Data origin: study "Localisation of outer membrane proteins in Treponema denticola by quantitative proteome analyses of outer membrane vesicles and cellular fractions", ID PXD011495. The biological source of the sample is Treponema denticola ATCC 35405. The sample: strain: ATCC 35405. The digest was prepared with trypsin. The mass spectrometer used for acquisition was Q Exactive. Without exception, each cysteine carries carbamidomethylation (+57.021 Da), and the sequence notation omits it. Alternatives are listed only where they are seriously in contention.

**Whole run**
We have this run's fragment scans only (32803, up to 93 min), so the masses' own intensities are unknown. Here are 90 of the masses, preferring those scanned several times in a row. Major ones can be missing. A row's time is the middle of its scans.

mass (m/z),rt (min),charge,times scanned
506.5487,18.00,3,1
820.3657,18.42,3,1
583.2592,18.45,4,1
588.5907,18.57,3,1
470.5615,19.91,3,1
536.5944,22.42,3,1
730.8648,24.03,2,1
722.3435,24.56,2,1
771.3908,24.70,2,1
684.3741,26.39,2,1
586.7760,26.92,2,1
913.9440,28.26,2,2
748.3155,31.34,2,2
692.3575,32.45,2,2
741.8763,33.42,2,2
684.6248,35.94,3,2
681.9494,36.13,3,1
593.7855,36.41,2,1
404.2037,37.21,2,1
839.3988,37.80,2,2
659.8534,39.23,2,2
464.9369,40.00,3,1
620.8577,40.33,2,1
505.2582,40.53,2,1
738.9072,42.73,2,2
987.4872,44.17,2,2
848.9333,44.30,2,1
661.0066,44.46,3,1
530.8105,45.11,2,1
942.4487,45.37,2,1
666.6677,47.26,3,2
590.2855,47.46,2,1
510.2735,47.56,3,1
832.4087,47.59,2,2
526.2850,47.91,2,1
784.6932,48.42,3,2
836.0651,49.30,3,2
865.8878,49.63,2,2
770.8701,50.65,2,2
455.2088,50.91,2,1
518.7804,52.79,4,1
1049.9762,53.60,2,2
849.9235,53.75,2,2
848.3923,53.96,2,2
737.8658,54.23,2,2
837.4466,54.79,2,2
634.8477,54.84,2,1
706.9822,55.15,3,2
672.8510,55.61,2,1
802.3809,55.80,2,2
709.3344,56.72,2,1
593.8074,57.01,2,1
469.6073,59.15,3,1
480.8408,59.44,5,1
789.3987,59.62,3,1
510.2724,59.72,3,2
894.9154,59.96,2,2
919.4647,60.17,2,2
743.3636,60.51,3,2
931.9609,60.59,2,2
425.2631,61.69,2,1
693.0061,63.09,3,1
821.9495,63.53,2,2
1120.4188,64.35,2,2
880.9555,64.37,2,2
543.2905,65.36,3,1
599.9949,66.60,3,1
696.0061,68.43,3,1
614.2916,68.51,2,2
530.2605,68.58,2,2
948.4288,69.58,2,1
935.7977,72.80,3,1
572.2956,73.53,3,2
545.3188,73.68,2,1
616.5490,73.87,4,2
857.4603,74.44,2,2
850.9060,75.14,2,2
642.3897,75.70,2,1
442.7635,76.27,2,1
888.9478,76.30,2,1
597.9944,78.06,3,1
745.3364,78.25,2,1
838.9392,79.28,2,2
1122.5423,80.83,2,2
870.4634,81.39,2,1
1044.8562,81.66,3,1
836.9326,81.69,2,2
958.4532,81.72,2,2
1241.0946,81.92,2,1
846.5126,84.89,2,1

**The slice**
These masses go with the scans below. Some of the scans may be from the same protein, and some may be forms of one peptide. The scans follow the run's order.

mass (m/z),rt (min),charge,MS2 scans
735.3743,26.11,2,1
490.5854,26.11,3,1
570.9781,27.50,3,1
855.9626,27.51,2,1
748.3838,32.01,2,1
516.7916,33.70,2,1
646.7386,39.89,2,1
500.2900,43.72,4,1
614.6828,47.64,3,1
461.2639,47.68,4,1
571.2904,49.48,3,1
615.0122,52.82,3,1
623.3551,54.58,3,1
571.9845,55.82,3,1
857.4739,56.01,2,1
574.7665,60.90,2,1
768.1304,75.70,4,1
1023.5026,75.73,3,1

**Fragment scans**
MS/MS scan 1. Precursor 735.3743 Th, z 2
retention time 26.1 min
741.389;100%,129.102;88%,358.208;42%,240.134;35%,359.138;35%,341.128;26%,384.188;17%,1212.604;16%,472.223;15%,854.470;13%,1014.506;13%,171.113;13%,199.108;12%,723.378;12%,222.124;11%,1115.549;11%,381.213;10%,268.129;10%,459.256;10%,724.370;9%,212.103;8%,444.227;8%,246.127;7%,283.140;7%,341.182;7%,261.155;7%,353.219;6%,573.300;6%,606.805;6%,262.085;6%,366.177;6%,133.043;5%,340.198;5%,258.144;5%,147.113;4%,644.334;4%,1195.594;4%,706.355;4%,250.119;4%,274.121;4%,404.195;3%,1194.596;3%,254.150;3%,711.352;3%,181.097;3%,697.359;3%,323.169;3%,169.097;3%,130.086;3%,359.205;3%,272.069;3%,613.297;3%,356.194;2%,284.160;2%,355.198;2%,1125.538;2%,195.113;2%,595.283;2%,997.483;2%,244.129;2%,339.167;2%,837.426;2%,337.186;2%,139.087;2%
Identified fragments:
mz,ion
129.10,y1-H2O
130.09,y1-NH3
133.04,imm C(cam)
147.11,y1
169.10,int PA
171.11,int PT-CO
181.10,int PT-H2O
199.11,int PT
212.10,int PN
240.13,b2-H2O
244.13,y2-NH3
246.13,int CI-CO
258.14,b2
261.16,y2
262.09,int TC
274.12,int CI
283.14,int PAN
337.19,b3-H2O
340.20,y3-H2O
341.13,int PTC-H2O
341.18,y3-NH3
355.20,b3
358.21,y3
359.14,int PTC
384.19,int PANT
459.26,y4
472.22,int PTCI
573.30,y5
595.28,int PANTPN
606.81,y11++
644.33,y6
711.35,b6-H2O
723.38,y7-H2O
741.39,y7
854.47,y8
997.48,y9-NH3
1014.51,y9
1115.55,y10
1194.60,y11-H2O
1195.59,y11-H2O M+1
1212.60,y11
Top hit: EKPTCIPANTPNK
Estimated confidence: near certain
Runners-up: none found

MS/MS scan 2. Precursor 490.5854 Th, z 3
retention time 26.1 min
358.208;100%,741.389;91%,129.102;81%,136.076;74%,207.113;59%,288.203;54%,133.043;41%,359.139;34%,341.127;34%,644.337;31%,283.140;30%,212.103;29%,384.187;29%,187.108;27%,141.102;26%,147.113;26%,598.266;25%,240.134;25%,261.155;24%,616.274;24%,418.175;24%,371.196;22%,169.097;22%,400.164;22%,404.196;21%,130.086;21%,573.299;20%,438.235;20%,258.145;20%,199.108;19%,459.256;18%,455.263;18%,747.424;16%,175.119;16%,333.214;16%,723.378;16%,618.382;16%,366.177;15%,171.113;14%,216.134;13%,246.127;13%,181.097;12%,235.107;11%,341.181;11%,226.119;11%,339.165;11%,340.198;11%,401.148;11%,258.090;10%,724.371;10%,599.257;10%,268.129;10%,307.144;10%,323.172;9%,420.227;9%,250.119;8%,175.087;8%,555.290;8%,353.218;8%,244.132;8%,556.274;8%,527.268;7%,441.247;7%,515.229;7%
The same neutral mass as scan 1, at another charge and at about the same time. The peaks in common include that scan's b2, y1, y2, y3, y4, y5, y6 and y7.
Identified fragments:
mz,ion
129.10,y1-H2O
130.09,y1-NH3
133.04,imm C(cam)
147.11,y1
169.10,b3-H2O++
240.13,b2-H2O
244.13,y2-NH3
258.15,b2
261.16,y2
283.14,int PAN
340.20,y3-H2O
341.13,int PTC-H2O
341.18,y3-NH3
358.21,y3
359.14,int PTC
371.20,y7++
384.19,int PANT
438.24,b4-H2O
441.25,y4-H2O
459.26,y4
555.29,y5-H2O
556.27,y5-NH3
573.30,y5
598.27,b5-H2O
616.27,b5
644.34,y6
723.38,y7-H2O
741.39,y7
Top hit: EKPTCIPANTPNK
Estimated confidence: near certain
Runners-up: none found

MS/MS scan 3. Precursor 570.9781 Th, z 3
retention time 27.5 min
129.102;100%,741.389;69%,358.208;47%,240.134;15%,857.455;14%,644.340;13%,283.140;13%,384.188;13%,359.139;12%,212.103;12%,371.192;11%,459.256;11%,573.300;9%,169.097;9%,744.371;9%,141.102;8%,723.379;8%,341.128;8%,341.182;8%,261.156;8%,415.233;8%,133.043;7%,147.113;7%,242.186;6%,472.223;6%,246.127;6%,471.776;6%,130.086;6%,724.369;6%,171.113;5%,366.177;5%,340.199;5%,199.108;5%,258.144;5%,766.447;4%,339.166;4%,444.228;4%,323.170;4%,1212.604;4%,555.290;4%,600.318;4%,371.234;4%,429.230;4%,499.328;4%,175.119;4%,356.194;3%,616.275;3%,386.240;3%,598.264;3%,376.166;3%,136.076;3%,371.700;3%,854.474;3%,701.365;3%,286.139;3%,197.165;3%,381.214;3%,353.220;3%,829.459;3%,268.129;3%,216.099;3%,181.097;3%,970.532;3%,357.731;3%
Compared with scan 2, this peptide measures about 241.18 Da heavier. Shared peaks include scan 2's y1, y2, y3, y4, y5, y6 and y7. Shifted by that mass: scan 2's b2 to 499.33 (b4 here), b5 to 857.46 (b7 here).
Identified fragments:
mz,ion
129.10,y1-H2O
130.09,y1-NH3
133.04,imm C(cam)
141.10,int PA-CO
147.11,y1
169.10,int PA
171.11,int PT-CO
181.10,int PT-H2O
199.11,int PT
212.10,int PN
216.10,int NT
240.13,int KE-H2O
242.19,b2
258.14,int KE
261.16,y2
283.14,int PAN
340.20,y3-H2O
341.13,int PTC-H2O
341.18,y3-NH3
353.22,b3-H2O
358.21,y3
359.14,int PTC
384.19,int PANT
386.24,int KEK
429.23,b7++
459.26,y4
472.22,int PTCI
499.33,b4
555.29,y5-H2O
573.30,y5
644.34,y6
723.38,y7-H2O
724.37,y7-NH3
741.39,y7
829.46,a7
854.47,y8
857.46,b7
970.53,b8
1212.60,y11
Top hit: IKEKPTCIPANTPNK
Estimated confidence: near certain
Runners-up: none found

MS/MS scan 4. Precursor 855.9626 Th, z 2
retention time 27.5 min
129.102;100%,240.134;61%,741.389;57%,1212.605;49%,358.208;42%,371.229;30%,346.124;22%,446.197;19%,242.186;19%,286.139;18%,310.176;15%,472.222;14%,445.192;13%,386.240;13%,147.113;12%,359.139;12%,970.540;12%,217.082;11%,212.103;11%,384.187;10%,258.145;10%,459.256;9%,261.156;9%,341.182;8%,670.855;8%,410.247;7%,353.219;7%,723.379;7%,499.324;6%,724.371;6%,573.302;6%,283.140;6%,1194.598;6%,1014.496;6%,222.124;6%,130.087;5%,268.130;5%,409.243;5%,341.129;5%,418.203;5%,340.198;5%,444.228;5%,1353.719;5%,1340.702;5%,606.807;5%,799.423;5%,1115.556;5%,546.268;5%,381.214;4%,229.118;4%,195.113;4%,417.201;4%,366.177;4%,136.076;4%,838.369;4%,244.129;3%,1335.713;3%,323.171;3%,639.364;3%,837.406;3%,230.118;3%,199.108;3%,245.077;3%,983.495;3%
Same neutral mass as scan 3, at another charge and at about the same time. Recurring here: scan 3's b8, y1, y2, y3, y4, y5, y7 and y11.
Identified fragments:
mz,ion
129.10,y1-H2O
130.09,y1-NH3
147.11,y1
199.11,int PT
212.10,int PN
240.13,int KE-H2O
242.19,b2
244.13,y2-NH3
258.15,int KE
261.16,y2
283.14,int PAN
340.20,y3-H2O
341.13,int PTC-H2O
341.18,y3-NH3
353.22,b3-H2O
358.21,y3
359.14,int PTC
371.23,b3
384.19,int PANT
386.24,int KEK
459.26,y4
472.22,int PTCI
499.32,b4
573.30,y5
606.81,y11++
670.86,y12++
723.38,y7-H2O
741.39,y7
799.42,y14++
970.54,b8
1014.50,y9
1115.56,y10
1194.60,y11-H2O
1212.61,y11
1335.71,b12-H2O
1340.70,y12
1353.72,b12
Top hit: IKEKPTCIPANTPNK
Estimated confidence: near certain
Runners-up: none found

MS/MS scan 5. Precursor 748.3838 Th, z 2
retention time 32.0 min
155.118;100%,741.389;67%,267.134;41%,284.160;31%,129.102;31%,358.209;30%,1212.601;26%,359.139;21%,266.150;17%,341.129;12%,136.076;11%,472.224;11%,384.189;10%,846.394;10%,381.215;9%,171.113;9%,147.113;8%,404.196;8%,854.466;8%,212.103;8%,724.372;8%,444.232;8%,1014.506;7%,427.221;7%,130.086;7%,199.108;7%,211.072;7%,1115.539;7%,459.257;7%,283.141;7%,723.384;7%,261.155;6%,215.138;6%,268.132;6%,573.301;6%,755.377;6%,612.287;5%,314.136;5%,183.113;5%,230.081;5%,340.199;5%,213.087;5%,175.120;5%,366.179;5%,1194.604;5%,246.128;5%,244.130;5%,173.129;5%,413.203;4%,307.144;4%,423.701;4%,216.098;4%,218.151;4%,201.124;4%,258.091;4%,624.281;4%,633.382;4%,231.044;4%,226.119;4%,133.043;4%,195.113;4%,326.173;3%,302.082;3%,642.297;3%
Relative to scan 2, the neutral mass is about 26.02 Da heavier. Recurring here: scan 2's y1, y2, y3, y4, y5 and y7. Moved by the same mass: scan 2's b2 to 284.16, b5 to 642.30.
Identified fragments:
mz,ion
129.10,y1-H2O
130.09,y1-NH3
133.04,imm C(cam)
147.11,y1
171.11,int PT-CO
199.11,int PT
212.10,int PN
216.10,int NT
244.13,y2-NH3
261.16,y2
266.15,b2-H2O
267.13,b2-NH3
283.14,int PAN
284.16,b2
340.20,y3-H2O
341.13,int PTC-H2O
358.21,y3
359.14,int PTC
381.22,b3
384.19,int PANT
459.26,y4
472.22,int PTCI
573.30,y5
624.28,b5-H2O
642.30,b5
723.38,y7-H2O
741.39,y7
755.38,b6
854.47,y8
1014.51,y9
1194.60,y11-H2O
1212.60,y11
Top hit: [+26.0157]-EKPTCIPANTPNK
Estimated confidence: very likely
Runners-up: none found

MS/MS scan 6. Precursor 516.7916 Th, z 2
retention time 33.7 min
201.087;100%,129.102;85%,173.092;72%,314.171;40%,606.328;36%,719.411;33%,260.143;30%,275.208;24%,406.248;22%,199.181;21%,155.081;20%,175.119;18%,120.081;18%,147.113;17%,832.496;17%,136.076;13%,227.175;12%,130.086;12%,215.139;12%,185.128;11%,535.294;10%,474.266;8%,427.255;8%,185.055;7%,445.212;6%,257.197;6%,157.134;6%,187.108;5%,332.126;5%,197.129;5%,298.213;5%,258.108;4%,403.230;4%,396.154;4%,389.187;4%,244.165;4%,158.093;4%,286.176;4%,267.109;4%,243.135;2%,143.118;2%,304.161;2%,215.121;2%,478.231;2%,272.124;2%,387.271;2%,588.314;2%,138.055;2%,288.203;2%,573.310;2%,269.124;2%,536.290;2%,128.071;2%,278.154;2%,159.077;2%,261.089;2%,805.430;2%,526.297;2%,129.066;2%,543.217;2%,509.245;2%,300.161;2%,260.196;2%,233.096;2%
Identified fragments:
mz,ion
129.10,y1-H2O
130.09,y1-NH3
147.11,y1
157.13,int IA-CO
173.09,a2
185.13,int IA
199.18,int II-CO
201.09,b2
215.14,int EI-CO
227.18,int II
233.10,int EM-CO
243.14,int EI
257.20,y2-H2O
260.14,int MK
261.09,int EM
275.21,y2
286.18,a3
298.21,int IIA
314.17,b3
332.13,int AEM
389.19,int EMK
406.25,y3
427.26,b4
445.21,int IAEM
535.29,y4
588.31,y5-H2O
606.33,y5
719.41,y6
832.50,y7
Top hit: AEIIAEMKK
Estimated confidence: near certain
Runners-up: none found

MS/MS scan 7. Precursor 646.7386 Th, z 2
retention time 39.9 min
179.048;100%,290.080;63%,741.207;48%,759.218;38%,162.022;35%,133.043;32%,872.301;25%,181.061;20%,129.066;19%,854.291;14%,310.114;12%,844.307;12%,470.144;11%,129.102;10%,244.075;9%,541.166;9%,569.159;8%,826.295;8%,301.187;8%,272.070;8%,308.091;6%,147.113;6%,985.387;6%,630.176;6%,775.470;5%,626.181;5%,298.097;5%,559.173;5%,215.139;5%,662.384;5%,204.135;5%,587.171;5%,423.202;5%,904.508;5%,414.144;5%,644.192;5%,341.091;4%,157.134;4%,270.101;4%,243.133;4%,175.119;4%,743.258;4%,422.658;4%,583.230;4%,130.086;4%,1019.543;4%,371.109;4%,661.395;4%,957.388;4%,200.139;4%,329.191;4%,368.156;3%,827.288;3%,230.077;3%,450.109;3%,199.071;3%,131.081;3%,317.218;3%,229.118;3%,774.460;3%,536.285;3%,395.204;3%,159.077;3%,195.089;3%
Identified fragments: nothing assigned
Top hit: not identified

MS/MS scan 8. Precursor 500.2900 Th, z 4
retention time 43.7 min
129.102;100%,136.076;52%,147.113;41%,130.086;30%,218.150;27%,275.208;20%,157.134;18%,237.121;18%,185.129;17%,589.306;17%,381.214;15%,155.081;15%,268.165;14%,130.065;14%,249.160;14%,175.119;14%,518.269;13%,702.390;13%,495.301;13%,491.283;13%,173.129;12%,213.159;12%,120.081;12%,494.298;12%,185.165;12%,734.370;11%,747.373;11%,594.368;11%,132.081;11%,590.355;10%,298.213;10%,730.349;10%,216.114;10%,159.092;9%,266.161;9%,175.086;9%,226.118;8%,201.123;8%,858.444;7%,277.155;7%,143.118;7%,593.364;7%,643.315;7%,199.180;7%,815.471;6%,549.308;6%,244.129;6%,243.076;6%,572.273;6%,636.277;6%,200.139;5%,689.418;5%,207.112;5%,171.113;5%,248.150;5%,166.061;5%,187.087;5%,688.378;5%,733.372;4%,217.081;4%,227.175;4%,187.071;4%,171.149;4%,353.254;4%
Identified fragments:
mz,ion
129.10,y1-H2O
130.09,y1-NH3
147.11,y1
275.21,y2
491.28,y4
572.27,b5
590.36,y5
643.32,b6
689.42,y6
730.35,b7
858.44,b8
Top hit: RTAENASKPGLLAVVTDKK
Estimated confidence: near certain
Runners-up: none found
Another precursor seems to contribute: AIILAGGAGTR [z=2] - y1 175.12, b2 185.13, b3 298.21, y6 518.27, y7 589.31, y8 702.39, y9 815.47

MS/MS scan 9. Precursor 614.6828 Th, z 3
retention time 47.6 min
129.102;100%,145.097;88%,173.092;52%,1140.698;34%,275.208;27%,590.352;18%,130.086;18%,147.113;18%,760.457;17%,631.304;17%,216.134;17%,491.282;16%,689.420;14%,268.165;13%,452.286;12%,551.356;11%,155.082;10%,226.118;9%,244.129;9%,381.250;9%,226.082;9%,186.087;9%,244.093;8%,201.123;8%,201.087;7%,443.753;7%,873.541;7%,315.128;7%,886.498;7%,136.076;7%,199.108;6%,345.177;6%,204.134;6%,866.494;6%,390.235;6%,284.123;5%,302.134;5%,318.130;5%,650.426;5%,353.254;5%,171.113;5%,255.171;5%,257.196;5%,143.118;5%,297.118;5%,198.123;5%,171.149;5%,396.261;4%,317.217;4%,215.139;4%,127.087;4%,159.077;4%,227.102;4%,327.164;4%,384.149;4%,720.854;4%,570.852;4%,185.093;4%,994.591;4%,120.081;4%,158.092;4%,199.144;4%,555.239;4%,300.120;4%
Compared with scan 8, the neutral mass is about 156.10 Da lighter. The peaks in common include scan 8's y1, y2, y4, y5 and y6.
Identified fragments:
mz,ion
129.10,y1-H2O
130.09,y1-NH3
143.12,int GL-CO
145.10,a2
147.11,y1
155.08,b2-H2O
158.09,int NA-CO
159.08,int AS
171.11,int GL
171.15,int VV-CO
173.09,b2
186.09,int NA
198.12,int SK-H2O
199.14,int VV
201.09,int AE
201.12,int VT
216.13,int SK
226.08,int EN-H2O
244.09,int EN
244.13,int DK
257.20,y2-H2O
268.17,int PGL
275.21,y2
284.12,b3-H2O
297.12,int AEN-H2O
302.13,b3
315.13,int AEN
327.16,int TDK-H2O
345.18,int TDK
381.25,int PGLL
390.24,y3
396.26,int KPGL
452.29,int PGLLA
491.28,y4
551.36,int PGLLAV
570.85,y11++
590.35,y5
689.42,y6
760.46,y7
873.54,y8
1140.70,y11
Top hit: TAENASKPGLLAVVTDKK
Estimated confidence: near certain
Runners-up: none found

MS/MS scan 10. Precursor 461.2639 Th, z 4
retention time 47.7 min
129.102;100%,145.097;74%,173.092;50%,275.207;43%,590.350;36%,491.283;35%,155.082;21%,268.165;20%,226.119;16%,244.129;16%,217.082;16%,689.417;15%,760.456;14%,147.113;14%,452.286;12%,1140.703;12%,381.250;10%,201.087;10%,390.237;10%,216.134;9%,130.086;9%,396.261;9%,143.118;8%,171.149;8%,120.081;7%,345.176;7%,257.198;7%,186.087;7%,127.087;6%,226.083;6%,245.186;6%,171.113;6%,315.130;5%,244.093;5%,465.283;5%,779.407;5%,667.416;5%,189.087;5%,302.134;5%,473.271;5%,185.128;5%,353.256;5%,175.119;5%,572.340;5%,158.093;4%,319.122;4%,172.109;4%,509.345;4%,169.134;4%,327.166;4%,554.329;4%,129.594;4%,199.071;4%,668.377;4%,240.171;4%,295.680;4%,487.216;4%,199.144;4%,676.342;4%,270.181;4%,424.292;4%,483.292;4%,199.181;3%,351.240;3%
The same neutral mass as scan 9, in a different charge state and at about the same time. Recurring here: scan 9's y1, y2, y3, y4, y5, y6, y7 and y11.
Identified fragments:
mz,ion
129.10,y1-H2O
129.59,y2-NH3++
130.09,y1-NH3
143.12,int GL-CO
145.10,a2
147.11,y1
155.08,b2-H2O
158.09,int NA-CO
171.11,int GL
171.15,int VV-CO
173.09,b2
185.13,int LA
186.09,int NA
189.09,int TD-CO
199.07,int TD-H2O
199.14,int VV
201.09,int AE
216.13,int SK
217.08,int TD
226.08,int EN-H2O
244.09,int EN
244.13,int DK
257.20,y2-H2O
268.17,int PGL
270.18,int AVV
275.21,y2
295.68,y5++
302.13,b3
315.13,int AEN
327.17,int TDK-H2O
345.18,int TDK
381.25,int PGLL
390.24,y3
396.26,int KPGL
452.29,int PGLLA
473.27,y4-H2O
487.22,b5
491.28,y4
572.34,y5-H2O
590.35,y5
689.42,y6
760.46,y7
1140.70,y11
Top hit: TAENASKPGLLAVVTDKK
Estimated confidence: near certain
Runners-up: none found

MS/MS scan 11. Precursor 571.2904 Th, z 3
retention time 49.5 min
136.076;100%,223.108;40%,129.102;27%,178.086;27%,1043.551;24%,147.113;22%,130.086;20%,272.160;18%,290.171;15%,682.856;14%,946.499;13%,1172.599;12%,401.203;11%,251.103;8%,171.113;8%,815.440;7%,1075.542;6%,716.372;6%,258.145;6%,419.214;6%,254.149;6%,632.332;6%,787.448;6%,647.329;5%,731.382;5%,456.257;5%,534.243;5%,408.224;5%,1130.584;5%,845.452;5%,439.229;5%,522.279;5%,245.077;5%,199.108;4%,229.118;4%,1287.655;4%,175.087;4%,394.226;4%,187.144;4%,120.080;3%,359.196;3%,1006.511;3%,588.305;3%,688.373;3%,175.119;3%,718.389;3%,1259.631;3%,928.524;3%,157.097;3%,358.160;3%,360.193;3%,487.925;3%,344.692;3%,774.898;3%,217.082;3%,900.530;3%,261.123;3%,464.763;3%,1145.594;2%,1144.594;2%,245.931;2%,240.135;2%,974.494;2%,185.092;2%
Identified fragments: nothing assigned
Top hit: unknown

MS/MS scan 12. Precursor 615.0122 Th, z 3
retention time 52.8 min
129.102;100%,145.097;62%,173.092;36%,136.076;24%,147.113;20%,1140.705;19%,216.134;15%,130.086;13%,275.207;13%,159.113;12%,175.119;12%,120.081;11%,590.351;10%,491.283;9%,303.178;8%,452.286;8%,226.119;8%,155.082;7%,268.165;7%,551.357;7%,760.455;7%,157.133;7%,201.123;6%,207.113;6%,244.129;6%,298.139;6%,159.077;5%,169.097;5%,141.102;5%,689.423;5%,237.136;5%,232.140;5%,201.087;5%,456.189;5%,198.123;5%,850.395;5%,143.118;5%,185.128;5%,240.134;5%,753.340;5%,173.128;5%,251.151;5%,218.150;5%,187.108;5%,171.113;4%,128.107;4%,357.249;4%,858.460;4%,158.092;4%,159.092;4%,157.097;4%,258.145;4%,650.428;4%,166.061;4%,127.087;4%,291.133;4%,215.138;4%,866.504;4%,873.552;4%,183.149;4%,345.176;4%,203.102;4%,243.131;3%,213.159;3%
Relative to scan 9, this peptide measures about 0.99 Da heavier. The peaks in common include scan 9's y1, y2, y4, y5, y6, y7, y8 and y11.
Identified fragments:
mz,ion
129.10,y1-H2O
130.09,y1-NH3
145.10,a2
147.11,y1
155.08,b2-H2O
173.09,b2
187.11,y3-NH3++
237.14,y4-H2O++
268.17,int PGL
275.21,y2
345.18,int TDK
452.29,int PGLLA
491.28,y4
551.36,int PGLLAV
590.35,y5
689.42,y6
760.46,y7
873.55,y8
1140.71,y11
Top hit: TAEN[+0.9840]ASKPGLLAVVTDKK
Estimated confidence: very likely
Runners-up: TAENASKPGLLAVVTDKK selected as M+1 (long shot)
The 1 Da shift has two readings: isotope or deamidation.

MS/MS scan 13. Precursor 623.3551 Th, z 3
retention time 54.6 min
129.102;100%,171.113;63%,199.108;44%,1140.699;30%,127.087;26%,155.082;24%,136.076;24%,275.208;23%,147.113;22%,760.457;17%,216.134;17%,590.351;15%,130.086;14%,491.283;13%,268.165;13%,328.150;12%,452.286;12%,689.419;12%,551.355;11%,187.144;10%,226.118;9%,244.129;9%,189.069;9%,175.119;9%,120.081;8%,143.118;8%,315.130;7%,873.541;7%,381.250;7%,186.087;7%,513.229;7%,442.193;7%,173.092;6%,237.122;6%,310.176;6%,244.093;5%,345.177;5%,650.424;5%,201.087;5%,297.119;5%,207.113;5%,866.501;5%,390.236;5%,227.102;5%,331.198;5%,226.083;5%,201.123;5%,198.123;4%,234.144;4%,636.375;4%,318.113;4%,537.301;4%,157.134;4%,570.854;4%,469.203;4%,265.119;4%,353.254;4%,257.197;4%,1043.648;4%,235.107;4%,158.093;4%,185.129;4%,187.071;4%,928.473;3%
Against scan 9, the neutral mass is about 26.02 Da heavier. Recurring here: that scan's y3, y4, y5, y6, y7, y8, y11 and y11++. Shifted by that mass: scan 9's b2 to 199.11, b3 to 328.15.
Identified fragments:
mz,ion
127.09,int PG-CO
129.10,y1-H2O
130.09,y1-NH3
147.11,y1
155.08,int PG
157.13,int LA-CO
158.09,int NA-CO
171.11,a2
173.09,int AE-CO
185.13,int LA
186.09,int NA
198.12,int SK-H2O
199.11,b2
201.09,int AE
201.12,int VT
216.13,int SK
226.08,int EN-H2O
244.09,int EN
244.13,int DK
257.20,y2-H2O
268.17,int PGL
275.21,y2
297.12,int AEN-H2O
315.13,int AEN
328.15,b3
345.18,int TDK
381.25,int PGLL
390.24,y3
442.19,b4
452.29,int PGLLA
491.28,y4
513.23,b5
551.36,int PGLLAV
570.85,y11++
590.35,y5
689.42,y6
760.46,y7
873.54,y8
1043.65,y10
1140.70,y11
Top hit: [+26.0157]-TAENASKPGLLAVVTDKK
Estimated confidence: very likely
Runners-up: none found

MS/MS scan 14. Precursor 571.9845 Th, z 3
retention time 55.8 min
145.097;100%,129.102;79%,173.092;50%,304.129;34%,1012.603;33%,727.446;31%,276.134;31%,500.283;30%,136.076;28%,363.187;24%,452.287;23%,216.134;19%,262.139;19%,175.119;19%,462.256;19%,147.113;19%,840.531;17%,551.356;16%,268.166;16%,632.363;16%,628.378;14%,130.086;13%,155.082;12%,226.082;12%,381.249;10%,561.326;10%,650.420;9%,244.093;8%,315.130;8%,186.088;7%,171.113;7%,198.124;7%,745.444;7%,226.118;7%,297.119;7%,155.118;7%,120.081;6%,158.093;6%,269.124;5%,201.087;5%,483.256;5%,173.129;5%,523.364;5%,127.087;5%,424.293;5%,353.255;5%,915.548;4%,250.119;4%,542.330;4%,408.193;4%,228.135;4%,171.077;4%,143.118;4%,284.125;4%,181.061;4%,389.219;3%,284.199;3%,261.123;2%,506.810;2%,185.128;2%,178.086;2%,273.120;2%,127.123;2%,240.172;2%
Compared with scan 10, the neutral mass is about 128.09 Da lighter. Recurring here: scan 10's b2 and y1. Moved by the same mass: that scan's y3 to 262.14 (y2 here), y4 to 363.19 (y3 here), y5 to 462.26 (y4 here), y6 to 561.33 (y5 here), y7 to 632.36 (y6 here).
Identified fragments:
mz,ion
129.10,y1-H2O
130.09,y1-NH3
143.12,int GL-CO
145.10,a2
147.11,y1
155.08,b2-H2O
158.09,int NA-CO
171.11,int GL
173.09,b2
185.13,int LA
186.09,int NA
198.12,int SK-H2O
201.09,int AE
216.13,int SK
226.08,int EN-H2O
244.09,int EN
262.14,y2
268.17,int PGL
273.12,int NAS
284.13,b3-H2O
284.20,int GLL
297.12,int AEN-H2O
315.13,int AEN
363.19,y3
381.25,int PGLL
452.29,int PGLLA
462.26,y4
506.81,y10++
551.36,int PGLLAV
561.33,y5
632.36,y6
745.44,y7
915.55,y9
1012.60,y10
Top hit: TAENASKPGLLAVVTDK
Estimated confidence: near certain
Runners-up: none found

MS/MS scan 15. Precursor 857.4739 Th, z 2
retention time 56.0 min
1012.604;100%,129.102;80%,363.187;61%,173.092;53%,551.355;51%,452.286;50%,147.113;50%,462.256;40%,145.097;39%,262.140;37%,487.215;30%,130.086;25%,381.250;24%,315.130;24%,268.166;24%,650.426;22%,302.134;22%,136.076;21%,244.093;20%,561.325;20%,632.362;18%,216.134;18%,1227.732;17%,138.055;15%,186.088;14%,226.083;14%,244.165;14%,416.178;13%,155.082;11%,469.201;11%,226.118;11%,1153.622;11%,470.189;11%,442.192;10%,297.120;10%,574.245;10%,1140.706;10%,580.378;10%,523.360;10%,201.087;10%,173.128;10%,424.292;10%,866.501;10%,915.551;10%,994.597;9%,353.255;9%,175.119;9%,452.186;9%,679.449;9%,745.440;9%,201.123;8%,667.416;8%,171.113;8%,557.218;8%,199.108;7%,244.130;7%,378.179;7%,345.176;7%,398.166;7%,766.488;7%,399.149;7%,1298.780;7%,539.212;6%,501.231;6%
Same neutral mass as scan 14, at another charge and at about the same time. Shared peaks include that scan's y2, y3, y4, y5, y6, y7, y9 and y10.
Identified fragments:
mz,ion
129.10,y1-H2O
130.09,y1-NH3
145.10,a2
147.11,y1
155.08,b2-H2O
171.11,int GL
173.09,b2
173.13,int VT-CO
186.09,int NA
201.09,int AE
201.12,int VT
216.13,int SK
226.08,int EN-H2O
244.09,int EN
244.13,y2-H2O
262.14,y2
268.17,int PGL
297.12,int AEN-H2O
302.13,b3
315.13,int AEN
345.18,y3-H2O
363.19,y3
381.25,int PGLL
398.17,b4-H2O
399.15,b4-NH3
416.18,b4
452.29,int PGLLA
462.26,y4
469.20,b5-H2O
470.19,b5-NH3
487.22,b5
551.36,int PGLLAV
557.22,b6-NH3
561.33,y5
574.25,b6
632.36,y6
745.44,y7
915.55,y9
994.60,y10-H2O
1012.60,y10
1140.71,y11
1153.62,b12
1227.73,y12
1298.78,y13
Top hit: TAENASKPGLLAVVTDK
Estimated confidence: near certain
Runners-up: none found

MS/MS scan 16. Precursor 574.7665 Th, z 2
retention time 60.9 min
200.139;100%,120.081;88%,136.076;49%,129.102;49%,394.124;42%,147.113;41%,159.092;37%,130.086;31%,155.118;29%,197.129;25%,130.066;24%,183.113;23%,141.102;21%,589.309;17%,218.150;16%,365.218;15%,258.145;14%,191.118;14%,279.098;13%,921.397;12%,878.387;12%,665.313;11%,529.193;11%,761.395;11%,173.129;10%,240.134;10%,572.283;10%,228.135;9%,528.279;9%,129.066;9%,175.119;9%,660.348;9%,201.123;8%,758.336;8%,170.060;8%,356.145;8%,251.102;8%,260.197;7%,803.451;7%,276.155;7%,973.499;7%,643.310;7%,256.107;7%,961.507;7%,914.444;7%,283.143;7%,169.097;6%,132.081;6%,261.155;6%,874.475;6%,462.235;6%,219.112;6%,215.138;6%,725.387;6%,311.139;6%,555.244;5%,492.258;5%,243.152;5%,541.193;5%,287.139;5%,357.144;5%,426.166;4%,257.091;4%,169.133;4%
Identified fragments:
mz,ion
120.08,imm F
129.10,y1-H2O
130.09,y1-NH3
136.08,imm Y
147.11,y1
191.12,int FA-CO
200.14,a2
201.12,y2-NH3
218.15,y2
219.11,int FA
228.14,b2
251.10,int YD-CO
279.10,int YD
283.14,int YF-CO
311.14,int YF
365.22,y3
394.12,int YDD
426.17,int DYF
528.28,y4
541.19,int DDYF
643.31,y5
758.34,y6
921.40,y7
Top hit: NIYDDYFAK
Estimated confidence: near certain
Runners-up: none found

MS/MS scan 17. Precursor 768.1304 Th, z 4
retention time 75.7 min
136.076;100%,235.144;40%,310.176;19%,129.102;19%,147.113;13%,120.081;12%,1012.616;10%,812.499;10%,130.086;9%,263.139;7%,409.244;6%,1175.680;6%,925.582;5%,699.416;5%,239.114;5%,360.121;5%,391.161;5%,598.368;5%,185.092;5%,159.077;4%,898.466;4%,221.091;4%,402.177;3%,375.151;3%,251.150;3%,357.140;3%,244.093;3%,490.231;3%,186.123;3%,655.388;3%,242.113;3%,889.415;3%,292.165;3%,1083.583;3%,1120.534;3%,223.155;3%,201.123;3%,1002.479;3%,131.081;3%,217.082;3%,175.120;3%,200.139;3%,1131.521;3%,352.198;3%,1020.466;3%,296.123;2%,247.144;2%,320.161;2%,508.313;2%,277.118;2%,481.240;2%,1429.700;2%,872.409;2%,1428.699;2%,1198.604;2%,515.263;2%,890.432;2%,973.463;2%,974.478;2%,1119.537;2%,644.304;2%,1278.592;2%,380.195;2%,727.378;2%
Identified fragments:
mz,ion
120.08,imm F
129.10,y1-H2O
130.09,y1-NH3
131.08,int GT-CO
136.08,imm Y
147.11,y1
159.08,int GT
186.12,int GK
201.12,int VT
217.08,int TD
221.09,int YG
223.16,int HI-CO
235.14,a2
239.11,int TH
244.09,int NE
247.14,int FV
251.15,int HI
263.14,b2
277.12,int EF
292.17,a3
310.18,y2
320.16,b3
352.20,int THI
375.15,int GTTD
380.20,int HIE
391.16,int NEF
402.18,int YTH
409.24,y3
481.24,int THIE
490.23,int NEFV
508.31,y4
515.26,int LYTH
898.47,y7
1083.58,y9
1198.60,y10
1428.70,y12
1429.70,y12 M+1
Top hit: VYGTTDLYTHIEFVTEDGKNEFVVYK selected as M+2
Estimated confidence: very likely
Runners-up: none found

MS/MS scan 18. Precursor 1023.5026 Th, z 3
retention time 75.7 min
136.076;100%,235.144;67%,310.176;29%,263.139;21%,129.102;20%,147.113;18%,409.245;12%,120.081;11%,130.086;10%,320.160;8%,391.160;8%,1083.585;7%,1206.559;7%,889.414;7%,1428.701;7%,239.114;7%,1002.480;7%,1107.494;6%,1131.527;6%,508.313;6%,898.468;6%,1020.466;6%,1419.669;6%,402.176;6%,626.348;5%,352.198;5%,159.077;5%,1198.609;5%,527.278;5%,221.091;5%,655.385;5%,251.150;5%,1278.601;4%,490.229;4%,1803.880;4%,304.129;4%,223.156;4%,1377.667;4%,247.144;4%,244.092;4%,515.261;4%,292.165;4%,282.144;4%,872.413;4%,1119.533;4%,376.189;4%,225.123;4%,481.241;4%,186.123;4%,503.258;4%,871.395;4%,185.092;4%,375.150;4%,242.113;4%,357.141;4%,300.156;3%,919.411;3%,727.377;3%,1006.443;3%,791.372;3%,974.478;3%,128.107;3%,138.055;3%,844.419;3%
Identified fragments:
mz,ion
120.08,imm F
129.10,y1-H2O
130.09,y1-NH3
136.08,imm Y
147.11,y1
159.08,int GT
186.12,int GK
221.09,int YG
223.16,int HI-CO
235.14,a2
239.11,int TH
244.09,int NE
247.14,int FV
251.15,int HI
263.14,b2
292.17,a3
310.18,y2
320.16,b3
352.20,int THI
375.15,int GTTD
376.19,int EFV
391.16,int NEF
402.18,int YTH
409.25,y3
481.24,int THIE
490.23,int NEFV
508.31,y4
515.26,int LYTH
655.39,y5
898.47,y7
1083.59,y9
1198.61,y10
1428.70,y12
1803.88,y15
Top hit: VYGTTDLYTHIEFVTEDGKNEFVVYK selected as M+1
Estimated confidence: very likely
Runners-up: none found

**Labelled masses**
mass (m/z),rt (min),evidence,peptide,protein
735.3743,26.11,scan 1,EKPTCIPANTPNK,hbpB
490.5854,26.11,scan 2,EKPTCIPANTPNK,hbpB
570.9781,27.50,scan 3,IKEKPTCIPANTPNK,hbpB
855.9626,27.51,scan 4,IKEKPTCIPANTPNK,hbpB
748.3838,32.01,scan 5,[+26.0157]-EKPTCIPANTPNK,hbpB
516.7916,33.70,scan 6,AEIIAEMKK,hbpB
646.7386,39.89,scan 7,unassigned,-
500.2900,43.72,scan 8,RTAENASKPGLLAVVTDKK,hbpB
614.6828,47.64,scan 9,TAENASKPGLLAVVTDKK,hbpB
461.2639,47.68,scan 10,TAENASKPGLLAVVTDKK,hbpB
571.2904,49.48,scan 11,unassigned,-
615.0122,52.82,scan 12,TAEN[+0.9840]ASKPGLLAVVTDKK,hbpB
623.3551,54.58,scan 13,[+26.0157]-TAENASKPGLLAVVTDKK,hbpB
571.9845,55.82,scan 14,TAENASKPGLLAVVTDK,hbpB
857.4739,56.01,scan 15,TAENASKPGLLAVVTDK,hbpB
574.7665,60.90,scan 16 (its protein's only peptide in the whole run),NIYDDYFAK,DUF4241 domain-containing protein (Q73QC0) (rests on one peptide)
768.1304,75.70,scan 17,VYGTTDLYTHIEFVTEDGKNEFVVYK selected as M+2,hbpB
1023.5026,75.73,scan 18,VYGTTDLYTHIEFVTEDGKNEFVVYK selected as M+1,hbpB

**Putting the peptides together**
- Scans 1, 2, 3, 4, 5, 6, 8, 9, 10, 12, 13, 14, 15, 17 and 18: 7 peptides of Hemin-binding protein B (hbpB, Q73L11). These scans cover residues 271-305, 317-335 and 369-383 of its 403 residues.